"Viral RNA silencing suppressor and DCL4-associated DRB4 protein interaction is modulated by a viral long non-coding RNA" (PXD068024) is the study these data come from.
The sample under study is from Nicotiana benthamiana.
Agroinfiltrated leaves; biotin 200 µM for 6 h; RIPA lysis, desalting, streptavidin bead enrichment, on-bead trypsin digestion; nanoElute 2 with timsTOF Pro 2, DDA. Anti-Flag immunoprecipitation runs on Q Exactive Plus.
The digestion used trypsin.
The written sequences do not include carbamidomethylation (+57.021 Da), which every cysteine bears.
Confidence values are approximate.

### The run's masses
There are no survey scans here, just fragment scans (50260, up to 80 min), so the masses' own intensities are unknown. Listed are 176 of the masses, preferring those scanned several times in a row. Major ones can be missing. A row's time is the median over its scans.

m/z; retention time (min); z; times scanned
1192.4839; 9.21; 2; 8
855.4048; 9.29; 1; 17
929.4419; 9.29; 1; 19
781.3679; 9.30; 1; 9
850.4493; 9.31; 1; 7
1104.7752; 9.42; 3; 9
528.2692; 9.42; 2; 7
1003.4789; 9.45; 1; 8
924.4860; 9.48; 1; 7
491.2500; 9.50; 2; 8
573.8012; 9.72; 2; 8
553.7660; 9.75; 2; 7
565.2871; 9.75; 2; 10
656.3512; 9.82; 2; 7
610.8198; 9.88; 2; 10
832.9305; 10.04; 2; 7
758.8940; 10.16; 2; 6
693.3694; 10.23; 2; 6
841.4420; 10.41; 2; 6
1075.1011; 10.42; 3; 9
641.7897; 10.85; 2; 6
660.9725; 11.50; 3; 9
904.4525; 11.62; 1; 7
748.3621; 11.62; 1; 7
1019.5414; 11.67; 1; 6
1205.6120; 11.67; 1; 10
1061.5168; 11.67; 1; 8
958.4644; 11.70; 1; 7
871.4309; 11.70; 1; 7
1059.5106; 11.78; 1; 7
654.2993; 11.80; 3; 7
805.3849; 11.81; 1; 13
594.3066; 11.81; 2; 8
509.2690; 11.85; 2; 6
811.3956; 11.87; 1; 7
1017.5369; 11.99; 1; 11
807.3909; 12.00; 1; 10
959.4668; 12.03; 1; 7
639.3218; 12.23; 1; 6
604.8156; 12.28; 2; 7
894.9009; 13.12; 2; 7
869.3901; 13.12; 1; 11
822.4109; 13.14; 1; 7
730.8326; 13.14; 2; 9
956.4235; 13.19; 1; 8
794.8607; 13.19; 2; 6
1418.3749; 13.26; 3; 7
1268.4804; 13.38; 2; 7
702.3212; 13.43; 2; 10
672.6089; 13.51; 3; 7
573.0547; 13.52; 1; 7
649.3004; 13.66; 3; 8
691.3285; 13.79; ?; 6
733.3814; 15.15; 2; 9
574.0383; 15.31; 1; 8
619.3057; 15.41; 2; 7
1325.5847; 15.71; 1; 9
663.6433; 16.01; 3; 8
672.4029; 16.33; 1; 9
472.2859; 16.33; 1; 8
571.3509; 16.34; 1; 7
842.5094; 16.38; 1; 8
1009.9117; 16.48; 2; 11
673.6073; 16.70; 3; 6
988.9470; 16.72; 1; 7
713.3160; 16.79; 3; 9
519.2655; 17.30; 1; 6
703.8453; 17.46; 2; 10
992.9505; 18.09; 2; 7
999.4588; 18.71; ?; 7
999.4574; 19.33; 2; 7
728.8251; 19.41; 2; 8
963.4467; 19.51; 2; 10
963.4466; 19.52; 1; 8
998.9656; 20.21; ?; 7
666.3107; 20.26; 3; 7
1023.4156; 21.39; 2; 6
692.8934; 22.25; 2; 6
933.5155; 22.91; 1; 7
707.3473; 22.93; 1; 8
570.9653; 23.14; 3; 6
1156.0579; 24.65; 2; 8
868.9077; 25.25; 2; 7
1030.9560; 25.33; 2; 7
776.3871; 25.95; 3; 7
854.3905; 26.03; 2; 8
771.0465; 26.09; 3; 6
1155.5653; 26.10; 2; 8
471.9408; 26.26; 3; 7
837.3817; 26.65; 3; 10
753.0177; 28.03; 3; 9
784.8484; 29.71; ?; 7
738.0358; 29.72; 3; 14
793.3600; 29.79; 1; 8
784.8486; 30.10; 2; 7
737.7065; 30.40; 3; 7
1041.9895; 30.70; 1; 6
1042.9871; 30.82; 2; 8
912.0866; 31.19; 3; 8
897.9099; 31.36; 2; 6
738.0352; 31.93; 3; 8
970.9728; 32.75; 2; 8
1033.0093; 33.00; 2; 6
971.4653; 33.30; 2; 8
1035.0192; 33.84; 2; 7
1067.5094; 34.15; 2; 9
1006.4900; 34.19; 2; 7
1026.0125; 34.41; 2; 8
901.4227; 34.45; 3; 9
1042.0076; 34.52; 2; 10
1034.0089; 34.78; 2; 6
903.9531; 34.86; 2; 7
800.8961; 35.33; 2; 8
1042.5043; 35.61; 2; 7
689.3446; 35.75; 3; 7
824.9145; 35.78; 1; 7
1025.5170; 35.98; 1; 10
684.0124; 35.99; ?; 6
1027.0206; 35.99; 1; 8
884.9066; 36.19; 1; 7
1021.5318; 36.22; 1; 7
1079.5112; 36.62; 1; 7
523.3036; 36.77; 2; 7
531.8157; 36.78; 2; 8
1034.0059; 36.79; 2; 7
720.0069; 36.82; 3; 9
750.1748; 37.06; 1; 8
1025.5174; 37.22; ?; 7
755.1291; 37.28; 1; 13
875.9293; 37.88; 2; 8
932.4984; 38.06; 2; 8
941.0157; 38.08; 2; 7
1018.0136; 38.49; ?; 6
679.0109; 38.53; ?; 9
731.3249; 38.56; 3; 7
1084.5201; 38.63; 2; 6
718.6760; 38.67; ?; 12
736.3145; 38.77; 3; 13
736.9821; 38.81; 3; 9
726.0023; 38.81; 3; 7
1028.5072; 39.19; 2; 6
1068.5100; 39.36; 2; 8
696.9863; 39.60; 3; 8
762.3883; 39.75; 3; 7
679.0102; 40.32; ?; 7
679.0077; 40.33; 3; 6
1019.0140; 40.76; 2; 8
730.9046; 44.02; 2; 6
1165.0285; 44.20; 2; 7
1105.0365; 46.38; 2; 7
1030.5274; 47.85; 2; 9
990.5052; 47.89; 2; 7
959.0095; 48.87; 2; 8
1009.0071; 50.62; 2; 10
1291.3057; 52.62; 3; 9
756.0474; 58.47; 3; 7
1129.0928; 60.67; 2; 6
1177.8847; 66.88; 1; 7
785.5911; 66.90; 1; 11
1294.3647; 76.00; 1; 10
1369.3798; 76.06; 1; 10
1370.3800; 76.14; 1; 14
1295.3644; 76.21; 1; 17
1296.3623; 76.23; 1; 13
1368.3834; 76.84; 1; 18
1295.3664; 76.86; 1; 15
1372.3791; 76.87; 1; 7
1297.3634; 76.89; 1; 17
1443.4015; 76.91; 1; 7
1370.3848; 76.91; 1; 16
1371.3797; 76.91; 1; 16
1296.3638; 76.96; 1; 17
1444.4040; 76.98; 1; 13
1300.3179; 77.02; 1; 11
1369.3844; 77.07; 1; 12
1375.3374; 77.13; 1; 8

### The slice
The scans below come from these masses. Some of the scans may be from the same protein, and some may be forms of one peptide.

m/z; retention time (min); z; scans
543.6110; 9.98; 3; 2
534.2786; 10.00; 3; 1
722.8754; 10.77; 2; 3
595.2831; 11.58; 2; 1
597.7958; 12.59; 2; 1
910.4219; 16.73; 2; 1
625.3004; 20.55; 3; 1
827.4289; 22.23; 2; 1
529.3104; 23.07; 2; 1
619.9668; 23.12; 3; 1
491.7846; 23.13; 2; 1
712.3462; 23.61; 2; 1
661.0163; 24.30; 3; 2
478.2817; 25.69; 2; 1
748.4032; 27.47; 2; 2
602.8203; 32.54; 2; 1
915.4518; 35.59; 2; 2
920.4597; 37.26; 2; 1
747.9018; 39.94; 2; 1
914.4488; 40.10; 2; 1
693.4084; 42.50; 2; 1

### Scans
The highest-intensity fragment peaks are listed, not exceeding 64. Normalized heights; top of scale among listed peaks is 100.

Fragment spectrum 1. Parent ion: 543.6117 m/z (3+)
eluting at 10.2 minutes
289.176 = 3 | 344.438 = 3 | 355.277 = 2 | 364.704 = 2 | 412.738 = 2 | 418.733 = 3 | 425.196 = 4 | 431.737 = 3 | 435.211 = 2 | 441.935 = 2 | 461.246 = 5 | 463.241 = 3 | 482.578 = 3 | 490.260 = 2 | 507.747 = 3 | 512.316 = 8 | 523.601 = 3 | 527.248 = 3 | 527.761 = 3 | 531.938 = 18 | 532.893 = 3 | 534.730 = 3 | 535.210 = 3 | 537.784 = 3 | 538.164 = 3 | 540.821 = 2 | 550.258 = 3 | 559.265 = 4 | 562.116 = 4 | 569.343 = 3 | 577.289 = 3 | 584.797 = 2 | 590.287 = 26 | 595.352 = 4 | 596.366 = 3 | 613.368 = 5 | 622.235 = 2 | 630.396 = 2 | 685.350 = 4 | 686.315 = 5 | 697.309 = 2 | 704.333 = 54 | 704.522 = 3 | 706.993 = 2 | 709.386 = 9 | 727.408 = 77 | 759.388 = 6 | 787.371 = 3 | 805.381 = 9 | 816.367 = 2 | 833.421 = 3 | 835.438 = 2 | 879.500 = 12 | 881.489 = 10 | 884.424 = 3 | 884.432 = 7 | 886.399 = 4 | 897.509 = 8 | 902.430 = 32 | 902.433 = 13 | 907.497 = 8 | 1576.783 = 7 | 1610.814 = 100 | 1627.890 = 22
Peak annotations: 355.277 is a3, 412.738 is b7^2, 461.246 is y4, 512.316 is b4, 550.258 is y10-18^2, 559.265 is y10^2, 584.797 is b10^2, 590.287 is y5, 595.352 is b5-18, 613.368 is b5, 686.315 is y6-18, 704.333 is y6, 727.408 is b6, 787.371 is y7-18, 805.381 is y7, 884.424 is y8-18, 902.433 is y8, 907.497 is b8-18
Proposed sequence: RLLETNPTNESQAR (0.99)
Protein: a variant or close relative of Coatomer subunit alpha (LOC104241265, A0A1U7XY02, Nicotiana sylvestris)

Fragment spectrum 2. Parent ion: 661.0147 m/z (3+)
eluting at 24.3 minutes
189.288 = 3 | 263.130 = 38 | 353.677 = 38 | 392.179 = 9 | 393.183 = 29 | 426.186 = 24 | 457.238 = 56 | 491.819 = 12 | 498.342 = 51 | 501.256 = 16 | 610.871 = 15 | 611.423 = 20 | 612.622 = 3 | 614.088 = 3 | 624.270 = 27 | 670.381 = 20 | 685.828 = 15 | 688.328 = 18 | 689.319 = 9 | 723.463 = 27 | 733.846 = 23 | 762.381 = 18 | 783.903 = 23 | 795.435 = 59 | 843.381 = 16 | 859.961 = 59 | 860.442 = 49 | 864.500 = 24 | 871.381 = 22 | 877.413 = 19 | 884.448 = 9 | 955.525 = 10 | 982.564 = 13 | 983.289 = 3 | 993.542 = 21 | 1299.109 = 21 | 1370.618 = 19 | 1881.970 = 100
Peak annotations: 392.179 is b3, 498.342 is y4, 611.423 is y5, 624.270 is b5-18, 670.381 is y11^2, 733.846 is b12-17^2, 795.435 is y13^2, 843.381 is a7, 859.961 is y14^2, 871.381 is b7, 982.564 is y8, 1370.618 is b11, 1881.970 is y15
Proposed sequence: VYEYSTQKENQLIPIR (0.99)
Protein: Coatomer subunit alpha (LOC104241265, A0A1U7XY02, Nicotiana sylvestris)

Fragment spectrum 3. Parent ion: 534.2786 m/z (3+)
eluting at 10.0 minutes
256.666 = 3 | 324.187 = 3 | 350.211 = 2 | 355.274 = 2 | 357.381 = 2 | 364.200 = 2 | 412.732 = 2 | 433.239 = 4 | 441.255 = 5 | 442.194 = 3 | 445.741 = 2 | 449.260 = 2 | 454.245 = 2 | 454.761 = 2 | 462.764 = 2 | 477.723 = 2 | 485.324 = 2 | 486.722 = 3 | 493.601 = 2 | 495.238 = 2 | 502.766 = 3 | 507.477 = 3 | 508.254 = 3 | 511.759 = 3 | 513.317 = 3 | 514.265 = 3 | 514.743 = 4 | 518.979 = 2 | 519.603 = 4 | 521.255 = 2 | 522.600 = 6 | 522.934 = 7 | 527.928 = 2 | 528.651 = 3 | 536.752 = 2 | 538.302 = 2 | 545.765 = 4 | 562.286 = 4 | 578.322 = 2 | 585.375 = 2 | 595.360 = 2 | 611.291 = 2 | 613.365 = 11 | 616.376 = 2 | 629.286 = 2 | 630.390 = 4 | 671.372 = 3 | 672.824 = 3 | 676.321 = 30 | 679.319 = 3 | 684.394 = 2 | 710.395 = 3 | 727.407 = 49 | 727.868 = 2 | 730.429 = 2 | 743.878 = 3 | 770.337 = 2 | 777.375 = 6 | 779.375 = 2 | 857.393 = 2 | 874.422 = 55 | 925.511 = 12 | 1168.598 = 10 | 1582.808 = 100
Peak annotations: 256.666 is b4^2, 412.732 is b7^2, 433.239 is y4, 442.194 is int. ETNP, 454.245 is b8-18^2, 511.759 is b9-17^2, 536.752 is y10-17^2, 562.286 is y5, 585.375 is a5, 595.360 is b5-18, 613.365 is b5, 676.321 is y6, 710.395 is b6-17, 727.407 is b6, 727.868 is b13^2, 777.375 is y7, 857.393 is y8-17, 874.422 is y8, 925.511 is b8, 1168.598 is b10
Proposed sequence: RLLETNPTNESQAK (0.99)
Protein: Coatomer subunit alpha (LOC104241265, A0A1U7XY02, Nicotiana sylvestris)

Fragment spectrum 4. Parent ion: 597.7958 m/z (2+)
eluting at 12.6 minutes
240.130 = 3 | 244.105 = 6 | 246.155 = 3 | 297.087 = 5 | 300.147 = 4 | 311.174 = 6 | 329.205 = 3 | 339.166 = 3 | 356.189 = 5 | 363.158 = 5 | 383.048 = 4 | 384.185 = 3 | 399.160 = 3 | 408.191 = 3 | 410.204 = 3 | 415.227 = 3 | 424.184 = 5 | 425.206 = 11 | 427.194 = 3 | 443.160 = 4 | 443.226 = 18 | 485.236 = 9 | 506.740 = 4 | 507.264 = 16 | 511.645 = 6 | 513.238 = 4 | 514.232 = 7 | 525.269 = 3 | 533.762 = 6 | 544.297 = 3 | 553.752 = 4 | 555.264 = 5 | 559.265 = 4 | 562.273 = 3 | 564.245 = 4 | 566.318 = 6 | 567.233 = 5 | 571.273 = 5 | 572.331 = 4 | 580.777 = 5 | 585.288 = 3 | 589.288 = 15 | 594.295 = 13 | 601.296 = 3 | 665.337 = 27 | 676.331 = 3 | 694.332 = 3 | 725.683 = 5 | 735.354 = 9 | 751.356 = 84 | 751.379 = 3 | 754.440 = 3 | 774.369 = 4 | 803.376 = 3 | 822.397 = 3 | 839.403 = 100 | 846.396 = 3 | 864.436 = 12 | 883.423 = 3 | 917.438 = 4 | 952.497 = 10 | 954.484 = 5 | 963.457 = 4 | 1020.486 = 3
Peak annotations: 246.155 is y2, 339.166 is b4-17, 356.189 is b4, 415.227 is a5, 425.206 is b5-18, 443.226 is b5, 507.264 is y4, 513.238 is b6-17, 533.762 is y10^2, 562.273 is y11^2, 589.288 is precursor-17^2, 594.295 is y5, 601.296 is b7, 665.337 is y6, 735.354 is y7-17, 839.403 is y8, 952.497 is y9, 1020.486 is b11
Proposed sequence: AGNLSSASNFAR (0.99)
Protein: a variant or close relative of Coatomer subunit alpha (LOC104241265, A0A1U7XY02, Nicotiana sylvestris)

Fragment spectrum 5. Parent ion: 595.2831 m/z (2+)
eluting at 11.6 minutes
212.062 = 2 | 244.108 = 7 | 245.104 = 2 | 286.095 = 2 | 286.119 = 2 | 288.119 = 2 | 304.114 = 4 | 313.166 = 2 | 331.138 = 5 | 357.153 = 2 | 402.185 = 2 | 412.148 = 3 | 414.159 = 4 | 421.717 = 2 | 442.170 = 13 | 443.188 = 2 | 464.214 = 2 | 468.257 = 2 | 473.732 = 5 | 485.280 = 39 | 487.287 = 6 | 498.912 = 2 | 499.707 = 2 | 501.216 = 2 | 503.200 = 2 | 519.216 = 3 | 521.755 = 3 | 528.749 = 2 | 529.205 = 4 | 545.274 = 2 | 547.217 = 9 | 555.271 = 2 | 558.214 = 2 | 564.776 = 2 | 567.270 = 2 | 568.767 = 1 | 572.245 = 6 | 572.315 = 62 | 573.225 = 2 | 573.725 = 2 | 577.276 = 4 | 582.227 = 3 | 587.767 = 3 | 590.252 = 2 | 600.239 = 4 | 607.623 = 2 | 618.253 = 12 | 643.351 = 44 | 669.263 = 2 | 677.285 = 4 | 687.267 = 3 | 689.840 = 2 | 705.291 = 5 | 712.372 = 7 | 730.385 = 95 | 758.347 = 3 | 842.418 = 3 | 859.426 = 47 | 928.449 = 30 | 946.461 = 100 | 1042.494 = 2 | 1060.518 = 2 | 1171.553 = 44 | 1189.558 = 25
Peak annotations: 244.108 is b2, 288.119 is int. ESA, 304.114 is int. SES, 331.138 is b3, 442.170 is b4-18, 468.257 is y4-17, 473.732 is y9^2, 485.280 is y4, 519.216 is a5, 529.205 is b5-18, 547.217 is b5, 572.315 is y5, 600.239 is b6-18, 618.253 is b6, 643.351 is y6, 677.285 is a7, 687.267 is b7-18, 705.291 is b7, 712.372 is y7-18, 730.385 is y7, 859.426 is y8, 928.449 is y9-18, 946.461 is y9, 1189.558 is precursor
Proposed sequence: GWSESASPNVR (0.99)
Protein: Coatomer subunit alpha (LOC104241265, A0A1U7XY02, Nicotiana sylvestris)

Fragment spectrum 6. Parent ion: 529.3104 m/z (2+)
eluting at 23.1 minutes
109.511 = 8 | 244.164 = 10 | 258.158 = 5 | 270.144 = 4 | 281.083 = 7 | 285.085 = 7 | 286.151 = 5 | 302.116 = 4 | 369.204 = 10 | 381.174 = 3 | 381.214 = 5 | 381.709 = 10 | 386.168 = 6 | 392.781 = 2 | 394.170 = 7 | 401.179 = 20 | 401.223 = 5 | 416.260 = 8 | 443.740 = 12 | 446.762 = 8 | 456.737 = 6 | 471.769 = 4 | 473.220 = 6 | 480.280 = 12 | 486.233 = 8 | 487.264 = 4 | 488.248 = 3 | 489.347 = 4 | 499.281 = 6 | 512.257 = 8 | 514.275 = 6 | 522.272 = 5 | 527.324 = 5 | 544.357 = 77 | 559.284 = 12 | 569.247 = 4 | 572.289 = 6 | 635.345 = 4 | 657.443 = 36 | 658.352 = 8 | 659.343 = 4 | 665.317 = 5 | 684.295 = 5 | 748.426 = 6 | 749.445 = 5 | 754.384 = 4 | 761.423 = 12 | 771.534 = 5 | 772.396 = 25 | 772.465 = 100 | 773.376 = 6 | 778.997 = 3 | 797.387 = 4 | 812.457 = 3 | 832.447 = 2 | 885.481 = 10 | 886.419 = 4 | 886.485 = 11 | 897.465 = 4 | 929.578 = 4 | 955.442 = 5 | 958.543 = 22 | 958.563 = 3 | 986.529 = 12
Peak annotations: 258.158 is a2, 286.151 is b2, 401.179 is b3, 514.275 is b4, 527.324 is y5-17, 544.357 is y5, 657.443 is y6, 772.465 is y7, 958.543 is y8
Proposed sequence: VWDIGALRK (0.98)
Protein: Coatomer subunit alpha (LOC104241265, A0A1U7XY02, Nicotiana sylvestris)

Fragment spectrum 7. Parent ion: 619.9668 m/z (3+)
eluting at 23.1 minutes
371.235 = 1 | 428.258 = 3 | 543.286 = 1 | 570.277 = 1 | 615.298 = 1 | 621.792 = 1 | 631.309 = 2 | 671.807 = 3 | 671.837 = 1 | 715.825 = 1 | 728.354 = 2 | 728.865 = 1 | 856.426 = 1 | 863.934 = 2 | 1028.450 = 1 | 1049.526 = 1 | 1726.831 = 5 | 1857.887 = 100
Peak annotations: 371.235 is y3, 428.258 is y4, 543.286 is y5, 631.309 is b6, 671.807 is y11^2, 715.825 is b12^2, 728.354 is y12^2, 863.934 is y15^2, 1049.526 is b9, 1726.831 is y15, 1857.887 is precursor
Proposed sequence: MGTLIDRFDEHDGPVR (0.99)
Protein: Coatomer subunit alpha (LOC104241265, A0A1U7XY02, Nicotiana sylvestris)

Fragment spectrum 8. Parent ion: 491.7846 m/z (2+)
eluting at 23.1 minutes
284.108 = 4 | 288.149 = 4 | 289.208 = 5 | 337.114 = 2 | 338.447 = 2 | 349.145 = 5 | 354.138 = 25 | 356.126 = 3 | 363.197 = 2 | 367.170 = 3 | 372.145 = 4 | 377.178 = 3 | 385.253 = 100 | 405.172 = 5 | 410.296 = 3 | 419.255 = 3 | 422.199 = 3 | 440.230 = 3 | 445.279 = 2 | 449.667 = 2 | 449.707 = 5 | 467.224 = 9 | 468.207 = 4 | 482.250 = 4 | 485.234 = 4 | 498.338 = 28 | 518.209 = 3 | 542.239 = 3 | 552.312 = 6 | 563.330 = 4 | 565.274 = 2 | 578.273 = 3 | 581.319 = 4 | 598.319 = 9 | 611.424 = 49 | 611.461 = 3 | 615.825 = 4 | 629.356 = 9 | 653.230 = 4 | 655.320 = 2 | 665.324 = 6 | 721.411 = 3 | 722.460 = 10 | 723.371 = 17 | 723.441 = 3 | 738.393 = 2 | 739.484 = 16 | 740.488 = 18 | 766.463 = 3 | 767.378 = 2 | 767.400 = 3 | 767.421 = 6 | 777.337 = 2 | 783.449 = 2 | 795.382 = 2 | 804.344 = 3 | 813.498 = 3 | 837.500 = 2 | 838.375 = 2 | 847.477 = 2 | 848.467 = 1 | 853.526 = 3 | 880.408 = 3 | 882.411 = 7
Compared with scan 2, this peptide measures about 998.47 Da lighter. Shared peaks include scan 2's y4 and y5. Moved by the same mass: that scan's b11 to 372.145 (b3 here).
Peak annotations: 354.138 is b3-18, 372.145 is b3, 385.253 is y3, 467.224 is b4-18, 468.207 is b4-17, 485.234 is b4, 498.338 is y4, 598.319 is b5, 611.424 is y5, 722.460 is y6-17, 739.484 is y6, 853.526 is y7
Proposed sequence: ENQLIPIR (0.99)
Protein: Coatomer subunit alpha (LOC104241265, A0A1U7XY02, Nicotiana sylvestris)

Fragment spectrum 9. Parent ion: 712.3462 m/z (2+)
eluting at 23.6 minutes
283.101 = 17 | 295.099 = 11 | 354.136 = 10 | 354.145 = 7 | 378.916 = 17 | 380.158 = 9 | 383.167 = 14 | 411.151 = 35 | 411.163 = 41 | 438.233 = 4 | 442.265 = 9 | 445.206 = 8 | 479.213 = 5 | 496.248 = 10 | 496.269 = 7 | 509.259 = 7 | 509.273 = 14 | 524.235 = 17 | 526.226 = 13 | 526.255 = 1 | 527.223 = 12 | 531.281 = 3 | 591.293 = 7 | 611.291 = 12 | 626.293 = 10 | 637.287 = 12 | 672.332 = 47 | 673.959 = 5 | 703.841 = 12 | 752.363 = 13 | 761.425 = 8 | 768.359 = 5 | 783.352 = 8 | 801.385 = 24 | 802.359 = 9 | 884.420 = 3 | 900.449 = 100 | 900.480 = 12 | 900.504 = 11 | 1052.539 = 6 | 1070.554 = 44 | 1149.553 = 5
Peak annotations: 283.101 is b3, 354.145 is b4, 383.167 is a5, 411.163 is b5, 438.233 is y3, 509.273 is y4, 672.332 is y5, 703.841 is precursor-17^2, 752.363 is b8, 783.352 is y6-18, 801.385 is y6, 900.449 is y7, 1052.539 is y9-18, 1070.554 is y9
Proposed sequence: [Gln->pyro-Glu]-QGNAGIVEYAYQK (0.99)
Protein: Coatomer subunit alpha (LOC104241265, A0A1U7XY02, Nicotiana sylvestris)

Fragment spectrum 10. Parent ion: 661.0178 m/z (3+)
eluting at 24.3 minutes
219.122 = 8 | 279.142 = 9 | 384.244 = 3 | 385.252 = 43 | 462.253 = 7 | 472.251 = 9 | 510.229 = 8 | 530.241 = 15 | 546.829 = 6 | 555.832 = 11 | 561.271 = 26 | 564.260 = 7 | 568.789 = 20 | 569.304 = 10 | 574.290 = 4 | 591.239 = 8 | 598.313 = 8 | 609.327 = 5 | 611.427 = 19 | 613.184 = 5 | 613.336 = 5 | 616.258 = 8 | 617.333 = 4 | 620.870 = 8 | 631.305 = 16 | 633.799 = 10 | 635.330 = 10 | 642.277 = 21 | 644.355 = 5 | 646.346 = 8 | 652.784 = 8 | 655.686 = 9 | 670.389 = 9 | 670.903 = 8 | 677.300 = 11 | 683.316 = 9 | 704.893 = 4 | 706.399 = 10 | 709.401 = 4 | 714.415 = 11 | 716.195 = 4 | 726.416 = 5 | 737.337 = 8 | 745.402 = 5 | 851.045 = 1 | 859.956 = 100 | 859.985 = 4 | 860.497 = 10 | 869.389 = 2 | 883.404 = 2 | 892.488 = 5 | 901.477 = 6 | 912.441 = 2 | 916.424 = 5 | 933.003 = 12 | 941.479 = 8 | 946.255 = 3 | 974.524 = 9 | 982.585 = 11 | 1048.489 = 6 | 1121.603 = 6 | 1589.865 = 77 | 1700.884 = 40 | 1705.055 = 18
Same precursor as scan 2 and at about the same time. The peaks in common include that scan's y5, y8, y11^2 and y14^2.
Peak annotations: 385.252 is y3, 546.829 is y9-18^2, 555.832 is y9^2, 611.427 is y5, 642.277 is b5, 670.389 is y11^2, 677.300 is b11-17^2, 704.893 is y12-18^2, 859.956 is y14^2, 941.479 is y15^2, 982.585 is y8, 1589.865 is y13, 1700.884 is y14-18
Proposed sequence: VYEYSTQKENQLIPIR (0.99)
Protein: Coatomer subunit alpha (LOC104241265, A0A1U7XY02, Nicotiana sylvestris)

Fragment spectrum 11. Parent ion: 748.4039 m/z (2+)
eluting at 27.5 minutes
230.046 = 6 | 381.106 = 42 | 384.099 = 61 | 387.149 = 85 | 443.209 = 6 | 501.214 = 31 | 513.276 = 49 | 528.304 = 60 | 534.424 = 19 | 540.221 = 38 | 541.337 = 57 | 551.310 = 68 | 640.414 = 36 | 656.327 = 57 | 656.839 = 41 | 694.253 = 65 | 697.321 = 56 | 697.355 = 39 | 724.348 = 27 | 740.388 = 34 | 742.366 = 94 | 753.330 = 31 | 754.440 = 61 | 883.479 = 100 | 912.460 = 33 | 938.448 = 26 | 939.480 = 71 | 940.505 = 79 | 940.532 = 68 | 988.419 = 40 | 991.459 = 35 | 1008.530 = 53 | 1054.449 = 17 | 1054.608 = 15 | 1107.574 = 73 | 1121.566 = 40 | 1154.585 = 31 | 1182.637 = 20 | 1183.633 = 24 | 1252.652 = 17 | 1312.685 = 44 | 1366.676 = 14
Peak annotations: 443.209 is b4, 541.337 is y5, 640.414 is y6, 724.348 is b7-18, 742.366 is b7, 754.440 is y7, 883.479 is y8, 938.448 is b9-17, 940.505 is y9, 1121.566 is b11-18, 1182.637 is y11, 1183.633 is y11 M+1, 1252.652 is b12
Proposed sequence: LAEELGENVPSLPK (0.99)
Protein: Coatomer subunit alpha (LOC104241265, A0A1U7XY02, Nicotiana sylvestris)

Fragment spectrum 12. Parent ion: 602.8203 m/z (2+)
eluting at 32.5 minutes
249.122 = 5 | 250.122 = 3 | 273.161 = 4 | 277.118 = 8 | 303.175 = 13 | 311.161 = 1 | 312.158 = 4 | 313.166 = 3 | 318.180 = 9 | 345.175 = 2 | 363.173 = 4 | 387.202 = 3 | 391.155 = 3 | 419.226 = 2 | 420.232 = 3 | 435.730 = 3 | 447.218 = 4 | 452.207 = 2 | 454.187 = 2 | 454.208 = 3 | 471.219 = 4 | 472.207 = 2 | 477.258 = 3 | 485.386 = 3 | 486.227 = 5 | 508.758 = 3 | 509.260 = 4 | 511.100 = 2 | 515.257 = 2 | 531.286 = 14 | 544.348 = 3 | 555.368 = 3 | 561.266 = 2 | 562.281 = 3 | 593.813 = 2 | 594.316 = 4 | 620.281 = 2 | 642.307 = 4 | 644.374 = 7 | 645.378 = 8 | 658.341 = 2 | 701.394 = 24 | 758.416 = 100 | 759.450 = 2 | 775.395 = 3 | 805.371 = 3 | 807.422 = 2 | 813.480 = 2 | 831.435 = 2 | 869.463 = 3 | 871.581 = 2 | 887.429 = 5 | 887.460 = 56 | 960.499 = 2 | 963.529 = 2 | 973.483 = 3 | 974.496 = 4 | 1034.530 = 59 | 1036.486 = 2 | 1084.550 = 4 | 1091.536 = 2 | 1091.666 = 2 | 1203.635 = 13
Peak annotations: 249.122 is int. FE-28, 277.118 is int. FE, 303.175 is y3, 318.180 is b3, 419.226 is a4, 447.218 is b4, 486.227 is b5-18, 508.758 is y10-18^2, 509.260 is y10-17^2, 531.286 is y5, 561.266 is b6, 593.813 is precursor-18^2, 594.316 is precursor-17^2, 644.374 is y6, 701.394 is y7, 758.416 is y8, 869.463 is y9-18, 887.460 is y9, 973.483 is b10, 1034.530 is y10
Proposed sequence: GIFEGGLDIAGR (0.99)
Protein: a variant or close relative of Coatomer subunit alpha (LOC104241265, A0A1U7XY02, Nicotiana sylvestris)

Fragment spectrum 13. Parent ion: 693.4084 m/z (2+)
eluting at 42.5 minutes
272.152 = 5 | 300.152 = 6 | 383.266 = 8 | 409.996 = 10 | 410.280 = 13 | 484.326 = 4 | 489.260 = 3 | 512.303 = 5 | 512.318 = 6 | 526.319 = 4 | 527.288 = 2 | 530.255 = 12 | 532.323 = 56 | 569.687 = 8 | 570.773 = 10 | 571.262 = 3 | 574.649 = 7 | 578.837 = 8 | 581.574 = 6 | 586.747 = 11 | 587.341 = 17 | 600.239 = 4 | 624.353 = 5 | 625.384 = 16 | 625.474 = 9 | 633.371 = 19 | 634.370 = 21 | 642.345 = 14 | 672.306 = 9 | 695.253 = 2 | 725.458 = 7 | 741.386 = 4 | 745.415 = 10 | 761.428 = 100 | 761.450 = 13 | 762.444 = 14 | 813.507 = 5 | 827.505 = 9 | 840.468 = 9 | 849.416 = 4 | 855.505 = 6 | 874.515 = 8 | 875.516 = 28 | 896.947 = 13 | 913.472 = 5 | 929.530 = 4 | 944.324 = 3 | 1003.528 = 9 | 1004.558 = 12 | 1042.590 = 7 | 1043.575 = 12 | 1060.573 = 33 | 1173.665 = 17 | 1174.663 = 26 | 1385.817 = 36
Peak annotations: 383.266 is b4, 512.303 is b5, 532.323 is y4, 587.341 is y10^2, 625.384 is b6, 633.371 is y5, 761.428 is y6, 874.515 is y7, 1060.573 is y9, 1173.665 is y10, 1385.817 is precursor
Proposed sequence: IVLGELQTPFIR (0.99)
Protein: Coatomer subunit alpha (LOC104241265, A0A1U7XY02, Nicotiana sylvestris)

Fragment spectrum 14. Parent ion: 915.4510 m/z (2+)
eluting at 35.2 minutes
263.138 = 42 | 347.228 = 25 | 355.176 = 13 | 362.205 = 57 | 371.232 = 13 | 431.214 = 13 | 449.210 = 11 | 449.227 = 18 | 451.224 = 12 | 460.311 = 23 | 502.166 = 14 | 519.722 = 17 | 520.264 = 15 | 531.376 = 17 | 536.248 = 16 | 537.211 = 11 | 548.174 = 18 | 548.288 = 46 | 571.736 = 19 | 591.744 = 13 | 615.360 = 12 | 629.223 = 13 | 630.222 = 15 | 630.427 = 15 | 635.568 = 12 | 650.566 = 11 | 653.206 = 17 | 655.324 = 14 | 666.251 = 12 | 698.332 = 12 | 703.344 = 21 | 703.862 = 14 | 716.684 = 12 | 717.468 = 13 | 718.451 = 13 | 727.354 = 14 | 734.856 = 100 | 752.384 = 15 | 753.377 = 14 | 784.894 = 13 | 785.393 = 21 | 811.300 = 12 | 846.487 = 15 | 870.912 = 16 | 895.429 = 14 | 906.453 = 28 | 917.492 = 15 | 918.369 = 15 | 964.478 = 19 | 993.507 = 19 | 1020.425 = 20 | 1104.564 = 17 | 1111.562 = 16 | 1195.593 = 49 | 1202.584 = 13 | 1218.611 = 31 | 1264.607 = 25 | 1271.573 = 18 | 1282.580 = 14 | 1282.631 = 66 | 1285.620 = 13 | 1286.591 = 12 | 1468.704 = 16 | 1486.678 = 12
Peak annotations: 263.138 is b2, 347.228 is y3, 362.205 is b3, 371.232 is int. SVAL, 460.311 is y4, 548.288 is b4, 630.427 is y6, 734.856 is y13^2, 846.487 is y8, 906.453 is precursor-18^2, 1195.593 is y11, 1264.607 is y12-18, 1282.631 is y12, 1468.704 is y13
Proposed sequence: YVVWSSDM[Oxidation]ESVALLSK (0.99)
Protein: Coatomer subunit alpha (LOC104241265, A0A1U7XY02, Nicotiana sylvestris)

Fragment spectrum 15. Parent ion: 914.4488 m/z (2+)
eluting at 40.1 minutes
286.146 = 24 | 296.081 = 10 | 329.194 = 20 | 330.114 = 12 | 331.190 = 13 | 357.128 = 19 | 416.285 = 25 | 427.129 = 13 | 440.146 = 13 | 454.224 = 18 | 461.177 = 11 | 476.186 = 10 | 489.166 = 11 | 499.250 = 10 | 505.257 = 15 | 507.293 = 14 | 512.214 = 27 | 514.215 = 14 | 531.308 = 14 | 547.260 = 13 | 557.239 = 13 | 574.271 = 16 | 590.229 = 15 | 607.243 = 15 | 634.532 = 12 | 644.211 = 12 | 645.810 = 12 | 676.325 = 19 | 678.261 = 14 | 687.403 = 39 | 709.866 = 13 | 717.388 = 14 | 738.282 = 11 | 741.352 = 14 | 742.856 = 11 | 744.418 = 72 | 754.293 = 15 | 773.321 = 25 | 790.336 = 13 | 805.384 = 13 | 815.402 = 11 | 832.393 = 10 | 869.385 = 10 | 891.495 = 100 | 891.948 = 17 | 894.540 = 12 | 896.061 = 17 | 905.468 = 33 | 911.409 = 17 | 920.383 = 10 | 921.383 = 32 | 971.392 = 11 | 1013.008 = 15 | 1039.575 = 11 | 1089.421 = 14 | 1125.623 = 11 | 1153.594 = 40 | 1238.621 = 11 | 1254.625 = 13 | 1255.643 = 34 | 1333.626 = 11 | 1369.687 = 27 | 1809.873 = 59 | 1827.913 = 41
Peak annotations: 416.285 is y4, 461.177 is int. SQMN, 531.308 is y5, 557.239 is b5-17, 574.271 is b5, 676.325 is y13-17^2, 687.403 is y7, 741.352 is y14-18^2, 744.418 is y8, 773.321 is b7-17, 790.336 is b7, 805.384 is y15-18^2, 891.495 is y9, 920.383 is b8-17, 1153.594 is y11, 1254.625 is y12
Proposed sequence: LSQMNTDFFGGVDAVVK (0.99)
Protein: Coatomer subunit alpha (LOC104241265, A0A1U7XY02, Nicotiana sylvestris)

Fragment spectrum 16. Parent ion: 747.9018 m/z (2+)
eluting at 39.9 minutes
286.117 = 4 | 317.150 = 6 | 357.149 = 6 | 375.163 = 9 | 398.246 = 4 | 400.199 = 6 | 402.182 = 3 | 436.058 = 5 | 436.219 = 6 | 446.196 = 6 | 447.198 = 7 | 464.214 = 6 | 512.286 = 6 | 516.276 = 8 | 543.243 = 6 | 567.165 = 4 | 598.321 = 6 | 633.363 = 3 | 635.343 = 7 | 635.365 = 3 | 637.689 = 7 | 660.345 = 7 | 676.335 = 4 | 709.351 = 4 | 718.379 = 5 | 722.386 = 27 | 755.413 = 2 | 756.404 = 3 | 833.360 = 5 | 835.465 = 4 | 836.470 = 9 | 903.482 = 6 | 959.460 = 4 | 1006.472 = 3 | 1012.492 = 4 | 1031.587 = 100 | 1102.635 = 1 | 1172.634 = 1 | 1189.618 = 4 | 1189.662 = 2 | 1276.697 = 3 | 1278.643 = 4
Peak annotations: 375.163 is b4-18, 436.219 is a5, 446.196 is b5-18, 464.214 is b5, 635.343 is y5, 660.345 is b7, 722.386 is y6, 755.413 is b8-18, 835.465 is y7, 1031.587 is y9, 1102.635 is y10, 1172.634 is y11-17, 1189.662 is y11, 1276.697 is y12
Proposed sequence: AFSSAPVISFAIER (0.99)
Protein: Coatomer subunit alpha (LOC104241265, A0A1U7XY02, Nicotiana sylvestris)

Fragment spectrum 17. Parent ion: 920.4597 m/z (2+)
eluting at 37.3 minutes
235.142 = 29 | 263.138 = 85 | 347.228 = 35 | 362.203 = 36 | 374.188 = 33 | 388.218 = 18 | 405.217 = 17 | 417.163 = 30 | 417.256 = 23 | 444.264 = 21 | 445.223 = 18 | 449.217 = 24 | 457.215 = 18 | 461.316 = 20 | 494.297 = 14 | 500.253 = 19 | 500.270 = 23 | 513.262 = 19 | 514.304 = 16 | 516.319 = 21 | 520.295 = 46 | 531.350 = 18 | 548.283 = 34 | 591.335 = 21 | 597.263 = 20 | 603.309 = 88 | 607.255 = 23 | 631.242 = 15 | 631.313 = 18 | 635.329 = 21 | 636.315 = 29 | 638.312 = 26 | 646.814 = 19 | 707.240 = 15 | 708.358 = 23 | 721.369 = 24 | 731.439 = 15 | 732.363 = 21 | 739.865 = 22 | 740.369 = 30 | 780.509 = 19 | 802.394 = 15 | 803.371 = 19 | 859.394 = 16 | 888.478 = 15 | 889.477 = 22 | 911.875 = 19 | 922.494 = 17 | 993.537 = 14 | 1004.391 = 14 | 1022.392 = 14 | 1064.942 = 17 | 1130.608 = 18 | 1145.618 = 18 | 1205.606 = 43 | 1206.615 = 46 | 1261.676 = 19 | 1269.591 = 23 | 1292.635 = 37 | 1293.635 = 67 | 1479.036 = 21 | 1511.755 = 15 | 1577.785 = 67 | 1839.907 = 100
Peak annotations: 235.142 is a2, 263.138 is b2, 347.228 is y3, 362.203 is b3, 531.350 is y5, 548.283 is b4, 603.309 is y11^2, 635.329 is b5, 638.312 is y12-17^2, 646.814 is y12^2, 732.363 is b6, 739.865 is y13^2, 740.369 is y13^2 M+1, 993.537 is y9, 1205.606 is y11, 1206.615 is y11 M+1, 1292.635 is y12, 1577.785 is y14, 1839.907 is precursor
Proposed sequence: YVVWSPDM[Oxidation]ESVALLSK (0.99)
Protein: a variant or close relative of Coatomer subunit alpha (LOC104241265, A0A1U7XY02, Nicotiana sylvestris)

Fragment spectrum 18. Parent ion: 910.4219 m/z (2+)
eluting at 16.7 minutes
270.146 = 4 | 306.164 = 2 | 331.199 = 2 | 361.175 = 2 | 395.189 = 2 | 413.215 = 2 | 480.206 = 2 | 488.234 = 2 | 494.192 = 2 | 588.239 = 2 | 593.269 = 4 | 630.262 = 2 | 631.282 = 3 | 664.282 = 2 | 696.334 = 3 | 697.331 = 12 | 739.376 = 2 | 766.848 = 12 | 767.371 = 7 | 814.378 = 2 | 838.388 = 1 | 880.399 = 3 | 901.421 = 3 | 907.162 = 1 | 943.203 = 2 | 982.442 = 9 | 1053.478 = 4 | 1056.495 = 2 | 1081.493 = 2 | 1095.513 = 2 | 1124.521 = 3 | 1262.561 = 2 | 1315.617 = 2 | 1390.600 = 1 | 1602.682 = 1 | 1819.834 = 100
Peak annotations: 270.146 is b3-18, 306.164 is y2, 593.269 is y5, 631.282 is y12^2, 696.334 is b7, 739.376 is a8, 766.848 is y15^2, 767.371 is b8, 814.378 is b17-18^2, 901.421 is precursor-18^2, 982.442 is y9, 1053.478 is y10, 1124.521 is y11, 1390.600 is y13, 1819.834 is precursor
Proposed sequence: SSLAAEHAAAGNFDTAMR (0.90)
Protein: Coatomer subunit alpha (LOC104241265, A0A1U7XY02, Nicotiana sylvestris)

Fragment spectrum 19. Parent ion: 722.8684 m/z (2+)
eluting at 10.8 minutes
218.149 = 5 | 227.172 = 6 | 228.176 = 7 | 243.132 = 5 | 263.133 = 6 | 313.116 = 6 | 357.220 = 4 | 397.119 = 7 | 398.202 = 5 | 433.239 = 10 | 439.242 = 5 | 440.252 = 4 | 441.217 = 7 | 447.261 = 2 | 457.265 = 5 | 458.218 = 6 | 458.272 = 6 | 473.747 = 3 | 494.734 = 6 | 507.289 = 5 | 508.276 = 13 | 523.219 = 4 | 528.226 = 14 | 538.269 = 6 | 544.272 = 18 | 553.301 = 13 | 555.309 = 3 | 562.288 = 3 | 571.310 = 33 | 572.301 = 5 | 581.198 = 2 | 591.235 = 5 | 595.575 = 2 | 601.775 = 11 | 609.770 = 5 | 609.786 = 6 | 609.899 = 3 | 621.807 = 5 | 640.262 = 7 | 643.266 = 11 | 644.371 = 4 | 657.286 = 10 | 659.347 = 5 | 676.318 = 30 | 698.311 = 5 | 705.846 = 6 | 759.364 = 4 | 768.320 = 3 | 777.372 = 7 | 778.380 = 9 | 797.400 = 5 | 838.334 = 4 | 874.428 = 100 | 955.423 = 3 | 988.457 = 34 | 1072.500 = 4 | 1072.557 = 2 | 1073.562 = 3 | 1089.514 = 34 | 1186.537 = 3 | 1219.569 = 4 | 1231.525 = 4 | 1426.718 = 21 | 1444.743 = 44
Against scan 3, the neutral mass is about 156.09 Da lighter. The peaks in common include that scan's y4, y5, y6, y7 and y8. Shifted by that mass: scan 3's b5 to 457.265 (b4 here), b6 to 571.310 (b5 here).
Peak annotations: 218.149 is y2, 227.172 is b2, 243.132 is int. LE, 433.239 is y4, 457.265 is b4, 494.734 is y9^2, 544.272 is y5-18, 553.301 is b5-18, 562.288 is y5, 571.310 is b5, 609.786 is y11^2, 657.286 is int. PTNESQ, 676.318 is y6, 759.364 is y7-18, 777.372 is y7, 874.428 is y8, 988.457 is y9, 1072.500 is y10-17, 1089.514 is y10
Proposed sequence: LLETNPTNESQAK (0.99)
Protein: Coatomer subunit alpha (LOC104241265, A0A1U7XY02, Nicotiana sylvestris)

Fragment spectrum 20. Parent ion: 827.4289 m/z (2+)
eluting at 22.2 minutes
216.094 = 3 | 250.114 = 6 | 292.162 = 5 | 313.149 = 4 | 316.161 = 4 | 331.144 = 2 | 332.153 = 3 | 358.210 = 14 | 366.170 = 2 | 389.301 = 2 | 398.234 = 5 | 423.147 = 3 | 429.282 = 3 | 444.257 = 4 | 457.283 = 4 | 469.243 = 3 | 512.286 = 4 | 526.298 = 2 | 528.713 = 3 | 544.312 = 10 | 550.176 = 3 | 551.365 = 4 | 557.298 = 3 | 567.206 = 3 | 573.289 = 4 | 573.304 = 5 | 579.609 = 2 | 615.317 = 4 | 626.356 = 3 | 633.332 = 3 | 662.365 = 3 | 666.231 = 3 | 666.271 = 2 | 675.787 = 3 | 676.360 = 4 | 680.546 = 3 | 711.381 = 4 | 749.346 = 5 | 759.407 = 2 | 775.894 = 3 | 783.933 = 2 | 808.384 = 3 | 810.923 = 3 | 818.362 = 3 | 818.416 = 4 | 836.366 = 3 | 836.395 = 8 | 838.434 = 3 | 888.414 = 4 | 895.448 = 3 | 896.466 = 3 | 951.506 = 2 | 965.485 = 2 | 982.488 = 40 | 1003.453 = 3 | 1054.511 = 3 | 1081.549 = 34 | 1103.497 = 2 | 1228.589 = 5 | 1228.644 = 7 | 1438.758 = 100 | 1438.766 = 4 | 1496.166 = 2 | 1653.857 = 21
Peak annotations: 216.094 is b2, 313.149 is b3, 358.210 is int. PLF, 457.283 is int. PLFV, 544.312 is int. PLFVS, 551.365 is y4, 573.304 is b5, 711.381 is y13-17^2, 759.407 is b7, 818.416 is precursor-18^2, 838.434 is y7, 895.448 is y8, 982.488 is y9, 1081.549 is y10, 1103.497 is b11, 1228.644 is y11, 1438.758 is y13, 1653.857 is precursor
Proposed sequence: SQPLFVSGGDDYKIK (0.99)
Protein: Coatomer subunit alpha (LOC104241265, A0A1U7XY02, Nicotiana sylvestris)

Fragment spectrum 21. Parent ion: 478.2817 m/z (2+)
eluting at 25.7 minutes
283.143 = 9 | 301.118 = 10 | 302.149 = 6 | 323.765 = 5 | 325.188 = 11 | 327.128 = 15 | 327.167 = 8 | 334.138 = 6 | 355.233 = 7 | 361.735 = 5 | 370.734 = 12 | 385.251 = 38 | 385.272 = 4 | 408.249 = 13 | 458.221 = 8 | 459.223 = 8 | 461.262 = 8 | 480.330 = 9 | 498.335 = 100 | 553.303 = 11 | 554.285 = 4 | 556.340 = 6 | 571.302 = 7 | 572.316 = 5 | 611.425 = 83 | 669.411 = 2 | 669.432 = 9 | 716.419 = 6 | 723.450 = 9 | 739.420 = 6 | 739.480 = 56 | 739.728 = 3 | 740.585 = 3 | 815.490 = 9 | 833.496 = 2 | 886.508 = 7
Peak annotations: 327.128 is b3-18, 355.233 is int. QLI, 361.735 is y6-17^2, 385.251 is y3, 458.221 is b4, 498.335 is y4, 553.303 is b5-18, 554.285 is b5-17, 571.302 is b5, 611.425 is y5, 739.480 is y6
Proposed sequence: DTQLIPIR (0.99)
Protein: a variant or close relative of Coatomer subunit alpha (LOC104241265, A0A1U7XY02, Nicotiana sylvestris)

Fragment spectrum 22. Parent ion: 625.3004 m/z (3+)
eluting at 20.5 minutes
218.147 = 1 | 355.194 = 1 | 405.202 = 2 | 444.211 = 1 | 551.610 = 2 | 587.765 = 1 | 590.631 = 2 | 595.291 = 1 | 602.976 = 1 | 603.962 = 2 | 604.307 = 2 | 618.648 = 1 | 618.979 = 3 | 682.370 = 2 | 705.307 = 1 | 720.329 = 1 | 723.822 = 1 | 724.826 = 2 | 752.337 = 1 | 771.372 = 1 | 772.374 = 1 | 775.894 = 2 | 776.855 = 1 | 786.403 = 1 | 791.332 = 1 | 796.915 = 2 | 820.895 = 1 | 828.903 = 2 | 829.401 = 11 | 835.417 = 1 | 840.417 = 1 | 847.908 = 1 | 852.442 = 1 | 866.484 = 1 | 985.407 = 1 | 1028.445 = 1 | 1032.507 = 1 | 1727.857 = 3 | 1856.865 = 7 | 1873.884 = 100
Peak annotations: 405.202 is y7^2, 723.822 is b12^2, 752.337 is b13^2, 775.894 is y13-18^2, 835.417 is y14^2, 1873.884 is precursor
Proposed sequence: M[Oxidation]GTLIDRFDEHDGPVR (0.90)
Protein: Coatomer subunit alpha (LOC104241265, A0A1U7XY02, Nicotiana sylvestris)

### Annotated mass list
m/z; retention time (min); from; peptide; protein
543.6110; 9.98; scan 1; RLLETNPTNESQAR; a variant or close relative of Coatomer subunit alpha (A0A1U7XY02)
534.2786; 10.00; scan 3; RLLETNPTNESQAK; Coatomer subunit alpha (A0A1U7XY02)
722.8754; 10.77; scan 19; LLETNPTNESQAK; Coatomer subunit alpha (A0A1U7XY02)
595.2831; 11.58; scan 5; GWSESASPNVR; Coatomer subunit alpha (A0A1U7XY02)
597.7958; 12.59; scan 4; AGNLSSASNFAR; a variant or close relative of Coatomer subunit alpha (A0A1U7XY02)
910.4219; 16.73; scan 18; SSLAAEHAAAGNFDTAMR; Coatomer subunit alpha (A0A1U7XY02)
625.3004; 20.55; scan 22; M[Oxidation]GTLIDRFDEHDGPVR; Coatomer subunit alpha (A0A1U7XY02)
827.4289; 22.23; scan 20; SQPLFVSGGDDYKIK; Coatomer subunit alpha (A0A1U7XY02)
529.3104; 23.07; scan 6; VWDIGALRK; Coatomer subunit alpha (A0A1U7XY02)
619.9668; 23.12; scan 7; MGTLIDRFDEHDGPVR; Coatomer subunit alpha (A0A1U7XY02)
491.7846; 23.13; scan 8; ENQLIPIR; Coatomer subunit alpha (A0A1U7XY02)
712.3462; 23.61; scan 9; [Gln->pyro-Glu]-QGNAGIVEYAYQK; Coatomer subunit alpha (A0A1U7XY02)
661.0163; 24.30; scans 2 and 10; VYEYSTQKENQLIPIR; Coatomer subunit alpha (A0A1U7XY02)
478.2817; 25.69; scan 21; DTQLIPIR; a variant or close relative of Coatomer subunit alpha (A0A1U7XY02)
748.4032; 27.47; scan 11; LAEELGENVPSLPK; Coatomer subunit alpha (A0A1U7XY02)
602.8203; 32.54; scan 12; GIFEGGLDIAGR; a variant or close relative of Coatomer subunit alpha (A0A1U7XY02)
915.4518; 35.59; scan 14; YVVWSSDM[Oxidation]ESVALLSK; Coatomer subunit alpha (A0A1U7XY02)
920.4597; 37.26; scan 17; YVVWSPDM[Oxidation]ESVALLSK; a variant or close relative of Coatomer subunit alpha (A0A1U7XY02)
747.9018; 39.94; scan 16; AFSSAPVISFAIER; Coatomer subunit alpha (A0A1U7XY02)
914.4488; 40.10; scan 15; LSQMNTDFFGGVDAVVK; Coatomer subunit alpha (A0A1U7XY02)
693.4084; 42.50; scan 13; IVLGELQTPFIR; Coatomer subunit alpha (A0A1U7XY02)

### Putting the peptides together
- Scans 1, 2, 3, 4, 5, 6, 7, 8, 9, 10, 11, 12, 13, 14, 15, 16, 17, 18, 19, 20, 21 and 22: 20 peptides of Coatomer subunit alpha (LOC104241265, A0A1U7XY02, Nicotiana sylvestris) or of its close relatives.